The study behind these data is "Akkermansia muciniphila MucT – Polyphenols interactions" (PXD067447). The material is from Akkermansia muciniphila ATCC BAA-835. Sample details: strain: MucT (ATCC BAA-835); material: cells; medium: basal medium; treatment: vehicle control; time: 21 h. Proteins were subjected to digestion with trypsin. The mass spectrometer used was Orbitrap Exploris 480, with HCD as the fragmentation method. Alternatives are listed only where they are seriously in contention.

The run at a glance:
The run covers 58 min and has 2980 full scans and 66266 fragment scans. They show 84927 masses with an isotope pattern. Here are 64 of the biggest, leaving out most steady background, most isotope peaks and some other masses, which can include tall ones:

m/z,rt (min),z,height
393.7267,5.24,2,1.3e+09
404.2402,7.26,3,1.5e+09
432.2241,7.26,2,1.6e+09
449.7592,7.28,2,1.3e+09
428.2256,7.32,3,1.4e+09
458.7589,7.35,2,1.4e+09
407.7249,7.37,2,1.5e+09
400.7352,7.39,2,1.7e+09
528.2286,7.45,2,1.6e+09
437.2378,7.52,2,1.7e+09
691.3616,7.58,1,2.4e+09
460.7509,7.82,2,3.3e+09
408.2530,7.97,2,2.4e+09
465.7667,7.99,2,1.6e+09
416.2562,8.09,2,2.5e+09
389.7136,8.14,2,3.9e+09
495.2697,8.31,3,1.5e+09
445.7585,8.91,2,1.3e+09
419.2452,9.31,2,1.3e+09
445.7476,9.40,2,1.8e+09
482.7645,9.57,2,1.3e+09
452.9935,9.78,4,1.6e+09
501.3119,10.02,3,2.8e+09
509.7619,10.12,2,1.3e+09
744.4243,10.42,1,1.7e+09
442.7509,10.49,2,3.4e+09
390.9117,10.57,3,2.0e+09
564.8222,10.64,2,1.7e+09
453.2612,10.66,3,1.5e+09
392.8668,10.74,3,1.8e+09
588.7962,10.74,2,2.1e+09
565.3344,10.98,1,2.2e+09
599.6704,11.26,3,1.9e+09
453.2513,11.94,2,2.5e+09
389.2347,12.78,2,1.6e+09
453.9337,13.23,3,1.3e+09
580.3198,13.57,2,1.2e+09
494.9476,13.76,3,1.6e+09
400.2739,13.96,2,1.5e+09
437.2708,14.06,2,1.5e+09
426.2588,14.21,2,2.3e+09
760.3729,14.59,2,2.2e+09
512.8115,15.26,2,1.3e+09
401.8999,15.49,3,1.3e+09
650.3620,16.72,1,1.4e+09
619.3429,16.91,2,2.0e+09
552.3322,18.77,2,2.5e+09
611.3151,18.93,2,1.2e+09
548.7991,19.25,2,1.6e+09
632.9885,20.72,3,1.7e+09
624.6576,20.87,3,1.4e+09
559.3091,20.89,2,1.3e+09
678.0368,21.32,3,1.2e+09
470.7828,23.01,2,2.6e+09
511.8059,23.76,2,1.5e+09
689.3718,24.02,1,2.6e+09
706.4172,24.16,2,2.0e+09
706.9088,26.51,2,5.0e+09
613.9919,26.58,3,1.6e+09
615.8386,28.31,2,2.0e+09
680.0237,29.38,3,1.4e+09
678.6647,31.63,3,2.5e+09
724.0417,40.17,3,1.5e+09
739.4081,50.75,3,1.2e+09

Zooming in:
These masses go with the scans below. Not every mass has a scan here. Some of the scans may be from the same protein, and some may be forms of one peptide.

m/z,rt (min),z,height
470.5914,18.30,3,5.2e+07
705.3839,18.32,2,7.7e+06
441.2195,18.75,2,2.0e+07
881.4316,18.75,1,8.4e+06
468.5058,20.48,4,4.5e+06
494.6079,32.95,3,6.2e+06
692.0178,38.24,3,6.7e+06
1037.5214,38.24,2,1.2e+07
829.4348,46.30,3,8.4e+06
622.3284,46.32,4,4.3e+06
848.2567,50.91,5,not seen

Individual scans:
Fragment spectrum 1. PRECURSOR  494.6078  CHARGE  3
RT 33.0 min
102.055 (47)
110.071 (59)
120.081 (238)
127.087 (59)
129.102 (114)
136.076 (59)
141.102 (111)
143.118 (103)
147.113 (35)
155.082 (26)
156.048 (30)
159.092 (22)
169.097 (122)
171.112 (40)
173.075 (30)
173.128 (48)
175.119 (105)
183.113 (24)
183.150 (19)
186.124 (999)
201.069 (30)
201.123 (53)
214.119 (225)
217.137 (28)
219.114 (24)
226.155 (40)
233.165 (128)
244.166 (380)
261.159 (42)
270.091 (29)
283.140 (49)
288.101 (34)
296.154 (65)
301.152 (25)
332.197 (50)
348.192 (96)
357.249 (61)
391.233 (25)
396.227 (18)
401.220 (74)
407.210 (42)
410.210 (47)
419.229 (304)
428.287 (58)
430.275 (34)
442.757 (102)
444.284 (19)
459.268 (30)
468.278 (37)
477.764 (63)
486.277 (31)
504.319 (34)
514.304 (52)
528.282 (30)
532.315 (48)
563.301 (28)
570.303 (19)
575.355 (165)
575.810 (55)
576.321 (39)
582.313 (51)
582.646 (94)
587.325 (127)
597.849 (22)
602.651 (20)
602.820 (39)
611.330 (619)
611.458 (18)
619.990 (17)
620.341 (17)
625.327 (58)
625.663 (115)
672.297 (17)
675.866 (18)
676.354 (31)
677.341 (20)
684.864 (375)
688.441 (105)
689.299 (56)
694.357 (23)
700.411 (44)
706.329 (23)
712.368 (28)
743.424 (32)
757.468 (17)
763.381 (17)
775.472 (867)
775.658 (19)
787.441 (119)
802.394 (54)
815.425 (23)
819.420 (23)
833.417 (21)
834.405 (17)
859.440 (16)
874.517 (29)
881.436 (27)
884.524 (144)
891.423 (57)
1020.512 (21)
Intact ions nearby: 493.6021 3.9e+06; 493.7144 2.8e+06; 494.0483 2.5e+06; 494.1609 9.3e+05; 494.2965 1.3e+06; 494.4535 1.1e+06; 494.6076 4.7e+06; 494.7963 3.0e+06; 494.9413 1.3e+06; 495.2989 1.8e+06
Call: LFALRGFNGVTMR
Confidence: near certain, 99%
From: Transcriptional regulator, TetR family (Amuc_0377, B2UNA4)
Ions assigned:
y1 +R 175.12
y3 +TM 407.21
y5 +GV 563.30
y6 +N 677.34
y8 +GF 881.44
y10(2+) +LR 575.81
y11(2+) +A 611.33
y12(2+) +F 684.86
b2 +LF 261.16
b3 +A 332.20
y9-NH3 1020.51
y11-NH3(2+) 602.82
y12-H2O(2+) 675.87
y12-NH3(2+) 676.35
a2 233.17
immonium F 120.08

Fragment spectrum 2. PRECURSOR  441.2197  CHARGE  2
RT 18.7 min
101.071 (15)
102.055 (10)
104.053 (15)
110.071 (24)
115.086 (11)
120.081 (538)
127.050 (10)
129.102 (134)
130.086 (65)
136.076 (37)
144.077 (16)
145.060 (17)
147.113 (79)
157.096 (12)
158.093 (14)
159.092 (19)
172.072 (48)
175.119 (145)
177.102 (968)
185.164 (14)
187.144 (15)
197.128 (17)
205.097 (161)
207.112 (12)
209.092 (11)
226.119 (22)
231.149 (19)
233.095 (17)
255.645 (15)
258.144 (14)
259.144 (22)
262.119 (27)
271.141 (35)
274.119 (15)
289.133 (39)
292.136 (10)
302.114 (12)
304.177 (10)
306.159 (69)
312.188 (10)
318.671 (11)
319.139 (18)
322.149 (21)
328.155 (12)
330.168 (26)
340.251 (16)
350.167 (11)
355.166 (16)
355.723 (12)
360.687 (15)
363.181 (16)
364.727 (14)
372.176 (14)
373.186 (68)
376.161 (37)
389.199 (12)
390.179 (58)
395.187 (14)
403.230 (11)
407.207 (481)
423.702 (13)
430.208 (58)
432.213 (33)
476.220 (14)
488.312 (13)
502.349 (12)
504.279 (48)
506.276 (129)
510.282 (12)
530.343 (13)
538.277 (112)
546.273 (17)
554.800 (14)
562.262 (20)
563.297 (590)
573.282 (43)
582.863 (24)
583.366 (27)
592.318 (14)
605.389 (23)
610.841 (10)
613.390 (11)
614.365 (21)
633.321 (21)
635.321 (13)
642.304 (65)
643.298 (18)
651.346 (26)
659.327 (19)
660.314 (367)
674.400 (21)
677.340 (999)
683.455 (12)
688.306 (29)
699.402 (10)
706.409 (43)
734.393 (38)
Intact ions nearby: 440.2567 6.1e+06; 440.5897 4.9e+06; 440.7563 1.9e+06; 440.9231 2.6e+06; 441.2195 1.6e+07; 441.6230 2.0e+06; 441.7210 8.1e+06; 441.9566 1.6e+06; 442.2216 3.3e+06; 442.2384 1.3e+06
Compared with scan 1, the neutral mass is about 600.38 Da lighter. The peaks in common include scan 1's y1, y3, y5 and y6.
Call: GFNGVTMR
Confidence: near certain, 99%
From: Transcriptional regulator, TetR family (Amuc_0377, B2UNA4)
Ions assigned:
y1 +R 175.12
y2 +M 306.16
y3 +T 407.21
y4 +V 506.28
y5 +G 563.30
y6 +N 677.34
b2 +GF 205.10
b3 +N 319.14
b4 +G 376.16
y1-NH3 158.09
y2-NH3 289.13
y3-H2O 389.20
y3-NH3 390.18
y5-NH3 546.27
y6-H2O 659.33
y6-NH3 660.31
y6-H2O(2+) 330.17
b3-NH3 302.11
a2 177.10
p-H2O(2+) 432.21
internal GV-CO 129.10
internal NG-CO 144.08
internal GV 157.10
internal NG 172.07
internal TM 233.10
internal GVT 258.14
internal FN 262.12
internal NGV 271.14
immonium M 104.05
immonium F 120.08

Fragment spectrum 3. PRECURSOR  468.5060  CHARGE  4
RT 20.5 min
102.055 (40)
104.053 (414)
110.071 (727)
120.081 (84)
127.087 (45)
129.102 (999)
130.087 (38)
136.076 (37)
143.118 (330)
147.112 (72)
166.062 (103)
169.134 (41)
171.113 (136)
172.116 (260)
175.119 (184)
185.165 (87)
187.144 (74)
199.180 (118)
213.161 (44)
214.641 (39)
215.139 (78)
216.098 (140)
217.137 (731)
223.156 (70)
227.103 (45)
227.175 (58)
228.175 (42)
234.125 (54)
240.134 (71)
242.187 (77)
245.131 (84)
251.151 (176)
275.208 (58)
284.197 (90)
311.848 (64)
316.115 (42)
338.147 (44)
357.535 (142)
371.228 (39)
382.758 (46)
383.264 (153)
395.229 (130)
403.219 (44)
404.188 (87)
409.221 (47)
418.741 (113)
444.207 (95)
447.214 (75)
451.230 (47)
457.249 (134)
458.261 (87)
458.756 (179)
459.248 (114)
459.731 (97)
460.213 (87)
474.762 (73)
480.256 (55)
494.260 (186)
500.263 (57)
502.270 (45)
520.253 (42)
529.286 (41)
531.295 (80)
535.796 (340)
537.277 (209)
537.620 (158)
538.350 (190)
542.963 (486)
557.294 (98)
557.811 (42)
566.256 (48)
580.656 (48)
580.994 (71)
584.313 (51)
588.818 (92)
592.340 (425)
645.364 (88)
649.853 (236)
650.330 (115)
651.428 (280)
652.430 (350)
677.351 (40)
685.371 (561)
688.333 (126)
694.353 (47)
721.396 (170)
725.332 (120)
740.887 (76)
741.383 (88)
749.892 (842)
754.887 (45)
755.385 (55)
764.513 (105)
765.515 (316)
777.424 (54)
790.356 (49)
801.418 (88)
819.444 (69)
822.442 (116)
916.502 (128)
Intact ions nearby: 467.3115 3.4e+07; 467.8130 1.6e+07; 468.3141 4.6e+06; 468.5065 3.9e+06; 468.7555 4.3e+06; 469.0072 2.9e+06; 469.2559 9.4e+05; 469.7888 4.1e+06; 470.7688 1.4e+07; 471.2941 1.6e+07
Call: MLKEADLHPSLRAYAR
Confidence: near certain, 99%
From: Transcriptional regulator, TetR family (Amuc_0377, B2UNA4)
Ions assigned:
y1 +R 175.12
y3 +YA 409.22
y4 +A 480.26
y7(2+) +SLR 418.74
y8(3+) +P 311.85
y9(2+) +H 535.80
y9(3+) 357.54
y10(2+) +L 592.34
y10(3+) 395.23
y11(2+) +D 649.85
y12(2+) +A 685.37
y12(3+) 457.25
y13(2+) +E 749.89
y13(3+) 500.26
y14(3+) +K 542.96
y15(3+) +L 580.66
b2 +ML 245.13
b4 +KE 502.27
b6 +AD 688.33
b7 +L 801.42
y7-NH3 819.44
y8-NH3 916.50
y8-H2O(2+) 458.26
y8-NH3(2+) 458.76
y13-H2O(2+) 740.89
y13-NH3(2+) 741.38
a2 217.14
internal LH-CO 223.16
internal LK 242.19
internal LH 251.15
internal EAD 316.12
internal LKE 371.23
internal KEAD 444.21
immonium E 102.06
immonium M 104.05
immonium H 110.07
immonium Y 136.08
y15(3+) iso1 580.99

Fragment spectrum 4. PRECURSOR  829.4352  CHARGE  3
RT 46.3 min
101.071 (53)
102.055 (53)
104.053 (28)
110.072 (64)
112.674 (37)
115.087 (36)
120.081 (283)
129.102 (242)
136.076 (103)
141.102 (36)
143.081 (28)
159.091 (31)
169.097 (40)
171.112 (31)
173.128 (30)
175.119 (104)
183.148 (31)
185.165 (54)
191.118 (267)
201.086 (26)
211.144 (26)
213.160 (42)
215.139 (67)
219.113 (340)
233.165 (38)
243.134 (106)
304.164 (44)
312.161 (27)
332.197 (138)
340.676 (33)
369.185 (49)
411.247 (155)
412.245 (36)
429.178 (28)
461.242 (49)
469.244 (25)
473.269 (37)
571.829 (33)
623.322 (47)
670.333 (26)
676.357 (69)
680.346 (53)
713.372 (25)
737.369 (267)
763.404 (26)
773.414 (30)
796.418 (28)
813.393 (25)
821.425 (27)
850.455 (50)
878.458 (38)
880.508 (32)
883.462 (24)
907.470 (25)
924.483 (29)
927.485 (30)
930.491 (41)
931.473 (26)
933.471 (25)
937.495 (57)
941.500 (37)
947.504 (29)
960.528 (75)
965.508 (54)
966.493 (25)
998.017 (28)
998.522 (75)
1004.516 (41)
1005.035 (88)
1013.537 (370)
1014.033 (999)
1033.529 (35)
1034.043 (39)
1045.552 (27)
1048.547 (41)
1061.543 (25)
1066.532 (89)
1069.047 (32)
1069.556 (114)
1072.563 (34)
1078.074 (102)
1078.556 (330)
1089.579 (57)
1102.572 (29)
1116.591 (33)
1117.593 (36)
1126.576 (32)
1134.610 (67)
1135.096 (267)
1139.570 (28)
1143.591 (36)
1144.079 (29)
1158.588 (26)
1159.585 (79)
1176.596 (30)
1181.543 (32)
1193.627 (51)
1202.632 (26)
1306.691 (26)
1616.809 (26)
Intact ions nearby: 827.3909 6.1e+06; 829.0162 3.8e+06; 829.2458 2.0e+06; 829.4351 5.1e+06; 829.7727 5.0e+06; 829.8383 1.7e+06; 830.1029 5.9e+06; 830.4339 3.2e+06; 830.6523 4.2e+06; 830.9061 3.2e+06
Call: AFIEPAFRLFLDESLGGPDHVR
Confidence: near certain, 99%
From: Transcriptional regulator, TetR family (Amuc_0377, B2UNA4)
Ions assigned:
y1 +R 175.12
y3 +HV 411.25
y5 +PD 623.32
y5(2+) 312.16
y6 +G 680.35
y6(2+) 340.68
y7 +G 737.37
y7(2+) 369.19
y8 +L 850.46
y9 +S 937.50
y9(2+) 469.24
y10 +E 1066.53
y11 +D 1181.54
y18(2+) 1013.54
y20(2+) +IE 1134.61
b2 +AF 219.11
b3 +I 332.20
b4 +E 461.24
y18-H2O(2+) 1004.52
y18-NH3(2+) 1005.04
y19-H2O(2+) 1069.05
y19-NH3(2+) 1069.56
a2 191.12
immonium E 102.06
immonium H 110.07
immonium F 120.08

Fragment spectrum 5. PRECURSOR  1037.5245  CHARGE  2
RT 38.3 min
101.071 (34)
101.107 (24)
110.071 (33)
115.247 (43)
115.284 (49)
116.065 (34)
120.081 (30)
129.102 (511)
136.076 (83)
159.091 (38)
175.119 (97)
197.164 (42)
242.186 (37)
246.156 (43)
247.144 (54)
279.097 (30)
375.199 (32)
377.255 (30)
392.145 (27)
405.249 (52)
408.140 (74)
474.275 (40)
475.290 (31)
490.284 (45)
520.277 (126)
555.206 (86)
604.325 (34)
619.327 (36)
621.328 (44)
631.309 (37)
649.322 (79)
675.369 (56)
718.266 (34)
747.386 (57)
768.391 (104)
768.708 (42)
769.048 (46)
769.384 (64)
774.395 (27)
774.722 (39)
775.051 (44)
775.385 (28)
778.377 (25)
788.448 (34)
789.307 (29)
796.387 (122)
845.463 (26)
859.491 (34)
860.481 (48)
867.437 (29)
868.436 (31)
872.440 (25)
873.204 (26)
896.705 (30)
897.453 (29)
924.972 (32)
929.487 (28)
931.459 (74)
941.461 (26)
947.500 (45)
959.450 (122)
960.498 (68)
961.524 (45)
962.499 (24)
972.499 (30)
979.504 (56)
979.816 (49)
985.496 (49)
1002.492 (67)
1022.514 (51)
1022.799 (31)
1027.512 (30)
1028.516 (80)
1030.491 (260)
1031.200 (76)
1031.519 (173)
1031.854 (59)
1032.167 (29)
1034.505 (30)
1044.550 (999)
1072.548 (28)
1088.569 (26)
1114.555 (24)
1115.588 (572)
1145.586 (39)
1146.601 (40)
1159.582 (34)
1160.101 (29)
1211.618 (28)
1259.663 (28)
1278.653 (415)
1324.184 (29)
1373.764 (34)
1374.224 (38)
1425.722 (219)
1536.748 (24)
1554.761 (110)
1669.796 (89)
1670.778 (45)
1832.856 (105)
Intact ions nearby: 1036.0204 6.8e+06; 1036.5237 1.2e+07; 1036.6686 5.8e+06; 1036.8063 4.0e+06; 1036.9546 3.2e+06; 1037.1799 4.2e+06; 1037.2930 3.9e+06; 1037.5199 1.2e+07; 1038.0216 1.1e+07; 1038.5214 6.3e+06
Call: KIYDEFYAPSIQEMIAR
Confidence: near certain, 99%
From: Transcriptional regulator, TetR family (Amuc_0377, B2UNA4)
Ions assigned:
y1 +R 175.12
y2 +A 246.16
y4 +MI 490.28
y5 +E 619.33
y6 +Q 747.39
y8 +SI 947.50
y9 +P 1044.55
y10 +A 1115.59
y11 +Y 1278.65
y12 +F 1425.72
y13 +E 1554.76
y14 +D 1669.80
y15 +Y 1832.86
b2 +KI 242.19
b3 +Y 405.25
b4 +D 520.28
b5 +E 649.32
b6 +F 796.39
b7 +Y 959.45
b8 +A 1030.49
y8-H2O 929.49
y13-H2O 1536.75
b5-H2O 631.31
b6-H2O 778.38
b16-H2O(2+) 941.46
a1 101.11
a3 377.26
a5 621.33
a6 768.39
a7 931.46
a8 1002.49
p-H2O(2+) 1028.52
internal YD 279.10
internal DEF 392.15
internal YDE 408.14
internal YDEF 555.21
immonium Q 101.07
immonium F 120.08
immonium Y 136.08

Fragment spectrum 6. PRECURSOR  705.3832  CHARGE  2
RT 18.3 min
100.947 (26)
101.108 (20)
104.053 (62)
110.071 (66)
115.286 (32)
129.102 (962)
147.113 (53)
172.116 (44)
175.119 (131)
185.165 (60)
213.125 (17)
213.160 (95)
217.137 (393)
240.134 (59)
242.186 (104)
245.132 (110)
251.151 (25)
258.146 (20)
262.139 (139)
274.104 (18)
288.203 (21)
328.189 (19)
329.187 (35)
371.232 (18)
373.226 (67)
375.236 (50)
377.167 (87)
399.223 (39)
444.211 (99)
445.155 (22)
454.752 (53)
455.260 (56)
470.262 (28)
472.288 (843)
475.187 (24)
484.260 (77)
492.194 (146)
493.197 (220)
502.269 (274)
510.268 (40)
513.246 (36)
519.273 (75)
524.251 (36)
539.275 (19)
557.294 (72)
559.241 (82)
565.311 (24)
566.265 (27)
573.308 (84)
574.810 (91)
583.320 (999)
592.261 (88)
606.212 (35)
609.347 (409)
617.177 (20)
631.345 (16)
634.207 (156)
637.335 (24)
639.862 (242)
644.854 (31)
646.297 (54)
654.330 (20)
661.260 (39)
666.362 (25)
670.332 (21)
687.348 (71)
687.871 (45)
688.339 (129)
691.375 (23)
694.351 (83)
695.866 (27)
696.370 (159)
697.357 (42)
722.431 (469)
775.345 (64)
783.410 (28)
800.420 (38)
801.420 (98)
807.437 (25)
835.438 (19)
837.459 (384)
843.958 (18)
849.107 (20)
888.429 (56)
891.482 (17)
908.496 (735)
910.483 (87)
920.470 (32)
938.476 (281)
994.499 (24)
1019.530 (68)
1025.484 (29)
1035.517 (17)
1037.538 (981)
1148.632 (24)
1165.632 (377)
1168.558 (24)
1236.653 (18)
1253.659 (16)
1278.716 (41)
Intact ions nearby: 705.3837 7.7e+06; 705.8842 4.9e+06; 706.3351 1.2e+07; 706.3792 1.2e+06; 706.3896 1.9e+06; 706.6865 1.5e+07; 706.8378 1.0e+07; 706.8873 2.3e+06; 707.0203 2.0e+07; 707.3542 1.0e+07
Relative to scan 3, the neutral mass is about 461.24 Da lighter. Recurring here: scan 3's b2, b4, b6, b7 and y1. Shifted by that mass, divided by the ion's charge: scan 3's y12(2+) to 454.75 (y8(2+) here), y13(2+) to 519.27 (y9(2+) here).
Call: MLKEADLHPSLR
Confidence: near certain, 99%
From: Transcriptional regulator, TetR family (Amuc_0377, B2UNA4)
Ions assigned:
y1 +R 175.12
y2 +L 288.20
y3 +S 375.24
y4 +P 472.29
y5 +H 609.35
y6 +L 722.43
y7 +D 837.46
y8 +A 908.50
y8(2+) 454.75
y9 +E 1037.54
y9(2+) 519.27
y10 +K 1165.63
y10(2+) 583.32
y11 +L 1278.72
y11(2+) 639.86
b2 +ML 245.13
b3 +K 373.23
b4 +E 502.27
b5 +A 573.31
b6 +D 688.34
b7 +L 801.42
b8 +H 938.48
y4-NH3 455.26
y9-H2O 1019.53
y9-H2O(2+) 510.27
y10-NH3(2+) 574.81
y11-NH3(2+) 631.35
b4-H2O 484.26
b7-H2O 783.41
b8-H2O 920.47
a2 217.14
a8 910.48
internal KE-H2O 240.13
internal LK 242.19
internal LH 251.15
internal KE 258.15
internal LKE 371.23
internal KEAD 444.21
immonium K 101.11
immonium M 104.05
immonium H 110.07
Further peaks fit a co-eluting peptide: ASDIHIEPMENR (2+, m/z 706.34): b3 274.10, b5 524.25, b6 637.34, y5 646.30, y6 775.35, y7 888.43, y8 1025.48

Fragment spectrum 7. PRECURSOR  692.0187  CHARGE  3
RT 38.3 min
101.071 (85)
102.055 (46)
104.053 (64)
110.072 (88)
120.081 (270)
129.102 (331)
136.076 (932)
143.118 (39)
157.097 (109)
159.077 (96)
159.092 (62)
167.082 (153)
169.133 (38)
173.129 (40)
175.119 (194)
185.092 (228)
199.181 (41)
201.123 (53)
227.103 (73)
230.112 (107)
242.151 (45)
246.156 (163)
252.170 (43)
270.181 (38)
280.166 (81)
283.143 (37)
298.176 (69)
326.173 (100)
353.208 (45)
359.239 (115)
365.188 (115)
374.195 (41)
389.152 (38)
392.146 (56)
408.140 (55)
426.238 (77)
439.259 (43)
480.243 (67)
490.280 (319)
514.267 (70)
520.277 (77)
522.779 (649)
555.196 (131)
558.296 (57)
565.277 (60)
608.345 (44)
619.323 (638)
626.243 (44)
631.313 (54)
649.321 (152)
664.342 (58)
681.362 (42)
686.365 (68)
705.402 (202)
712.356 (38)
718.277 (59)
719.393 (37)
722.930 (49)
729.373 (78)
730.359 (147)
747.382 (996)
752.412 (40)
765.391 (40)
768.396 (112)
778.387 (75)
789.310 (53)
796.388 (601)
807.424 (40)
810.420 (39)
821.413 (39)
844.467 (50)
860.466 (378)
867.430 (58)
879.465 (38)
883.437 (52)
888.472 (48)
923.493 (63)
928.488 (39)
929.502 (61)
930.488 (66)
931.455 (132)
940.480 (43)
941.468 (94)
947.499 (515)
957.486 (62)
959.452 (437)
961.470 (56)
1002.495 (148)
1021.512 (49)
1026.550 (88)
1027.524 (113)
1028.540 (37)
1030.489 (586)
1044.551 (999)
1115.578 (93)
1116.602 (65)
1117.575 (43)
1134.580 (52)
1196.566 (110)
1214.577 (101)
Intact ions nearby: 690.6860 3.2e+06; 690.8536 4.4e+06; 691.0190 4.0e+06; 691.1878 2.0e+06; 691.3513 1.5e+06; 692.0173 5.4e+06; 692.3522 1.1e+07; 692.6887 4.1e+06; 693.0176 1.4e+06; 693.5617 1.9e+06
The same neutral mass as scan 5, in a different charge state and at about the same time. Shared peaks include that scan's y1, y2, y4, y5, y6, y8, y9 and y10.
Call: KIYDEFYAPSIQEMIAR
Confidence: near certain, 99%
From: Transcriptional regulator, TetR family (Amuc_0377, B2UNA4)
Ions assigned:
y1 +R 175.12
y2 +A 246.16
y3 +I 359.24
y4 +M 490.28
y5 +E 619.32
y6 +Q 747.38
y6(2+) 374.20
y7 +I 860.47
y8 +S 947.50
y9 +P 1044.55
y9(2+) 522.78
y10 +A 1115.58
y10(2+) 558.30
b4 520.28
b5 +E 649.32
b6 +F 796.39
b7 +Y 959.45
b8 +A 1030.49
b10 +PS 1214.58
y6-H2O 729.37
y6-NH3 730.36
y6-H2O(2+) 365.19
y9-H2O 1026.55
y9-NH3 1027.52
y9-NH3(2+) 514.27
b5-H2O 631.31
b10-H2O 1196.57
a6 768.40
a7 931.46
a8 1002.50
internal PS-CO 157.10
internal PS-H2O 167.08
internal SI-CO 173.13
internal PS 185.09
internal SI 201.12
internal IQ 242.15
internal PSI-H2O 280.17
internal PSI 298.18
internal QEM 389.15
internal DEF 392.15
internal YDE 408.14
internal PSIQ 426.24
immonium Q 101.07
immonium E 102.06
immonium M 104.05
immonium F 120.08
immonium Y 136.08

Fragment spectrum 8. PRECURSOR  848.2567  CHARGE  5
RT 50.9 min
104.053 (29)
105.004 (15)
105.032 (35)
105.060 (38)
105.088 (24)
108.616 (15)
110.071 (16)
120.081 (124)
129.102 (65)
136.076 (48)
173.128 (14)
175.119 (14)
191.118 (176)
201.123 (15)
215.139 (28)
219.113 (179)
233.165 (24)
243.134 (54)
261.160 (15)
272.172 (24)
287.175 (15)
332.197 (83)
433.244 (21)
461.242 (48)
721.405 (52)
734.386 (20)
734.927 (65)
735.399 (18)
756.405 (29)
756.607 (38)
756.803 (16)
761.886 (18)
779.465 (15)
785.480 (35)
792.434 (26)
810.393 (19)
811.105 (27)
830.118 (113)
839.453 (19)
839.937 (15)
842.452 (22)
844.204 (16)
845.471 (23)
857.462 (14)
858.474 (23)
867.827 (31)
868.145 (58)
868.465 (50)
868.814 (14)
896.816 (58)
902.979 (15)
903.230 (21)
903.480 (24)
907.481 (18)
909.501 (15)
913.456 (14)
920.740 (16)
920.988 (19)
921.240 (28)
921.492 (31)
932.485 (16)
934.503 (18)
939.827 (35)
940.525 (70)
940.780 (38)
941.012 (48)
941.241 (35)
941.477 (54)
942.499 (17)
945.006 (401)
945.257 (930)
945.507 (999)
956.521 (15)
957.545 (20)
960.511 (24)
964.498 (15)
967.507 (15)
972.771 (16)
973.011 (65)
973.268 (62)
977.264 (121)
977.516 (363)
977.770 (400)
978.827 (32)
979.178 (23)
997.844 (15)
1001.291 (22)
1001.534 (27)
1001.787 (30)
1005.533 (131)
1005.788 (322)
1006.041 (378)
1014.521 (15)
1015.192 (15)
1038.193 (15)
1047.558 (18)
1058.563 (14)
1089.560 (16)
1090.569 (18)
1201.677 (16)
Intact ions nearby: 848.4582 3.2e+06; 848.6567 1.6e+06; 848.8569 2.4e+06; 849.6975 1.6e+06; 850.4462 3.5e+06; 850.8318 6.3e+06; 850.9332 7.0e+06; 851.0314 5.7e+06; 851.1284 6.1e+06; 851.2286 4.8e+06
Relative to scan 4, this peptide measures about 1750.96 Da heavier. Recurring here: that scan's b2, b3, b4 and y1.
Call: AFIEPAFRLFLDESLGGPDHVRLLWRLPQEPEYLGR
Confidence: very likely, 85%
From: Transcriptional regulator, TetR family (Amuc_0377, B2UNA4)
Ions assigned:
y1 +R 175.12
y6 734.39
y17(3+) 721.41
y20(3+) +GPD 811.11
y21(3+) +G 830.12
y23(3+) +SL 896.82
y24(3+) +E 939.83
b2 +AF 219.11
b3 +I 332.20
b4 +E 461.24
b8 932.49
a2 191.12
a4 433.24
immonium H 110.07
immonium F 120.08
immonium Y 136.08

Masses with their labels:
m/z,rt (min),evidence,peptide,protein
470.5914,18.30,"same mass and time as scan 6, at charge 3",MLKEADLHPSLR,"Transcriptional regulator, TetR family (B2UNA4)"
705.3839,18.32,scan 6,MLKEADLHPSLR,"Transcriptional regulator, TetR family (B2UNA4)"
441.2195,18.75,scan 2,GFNGVTMR,"Transcriptional regulator, TetR family (B2UNA4)"
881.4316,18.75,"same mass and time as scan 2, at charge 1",GFNGVTMR,"Transcriptional regulator, TetR family (B2UNA4)"
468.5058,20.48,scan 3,MLKEADLHPSLRAYAR,"Transcriptional regulator, TetR family (B2UNA4)"
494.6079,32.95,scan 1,LFALRGFNGVTMR,"Transcriptional regulator, TetR family (B2UNA4)"
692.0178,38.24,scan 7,KIYDEFYAPSIQEMIAR,"Transcriptional regulator, TetR family (B2UNA4)"
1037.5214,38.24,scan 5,KIYDEFYAPSIQEMIAR,"Transcriptional regulator, TetR family (B2UNA4)"
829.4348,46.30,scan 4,AFIEPAFRLFLDESLGGPDHVR,"Transcriptional regulator, TetR family (B2UNA4)"
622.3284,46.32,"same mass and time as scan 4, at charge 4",AFIEPAFRLFLDESLGGPDHVR,"Transcriptional regulator, TetR family (B2UNA4)"
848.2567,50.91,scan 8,AFIEPAFRLFLDESLGGPDHVRLLWRLPQEPEYLGR,"Transcriptional regulator, TetR family (B2UNA4)"

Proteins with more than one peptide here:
- Scans 1, 2, 3, 4, 5, 6, 7 and 8: 7 peptides of Transcriptional regulator, TetR family (Amuc_0377, B2UNA4). These scans cover residues 26-38 and 80-148 of its 224 residues.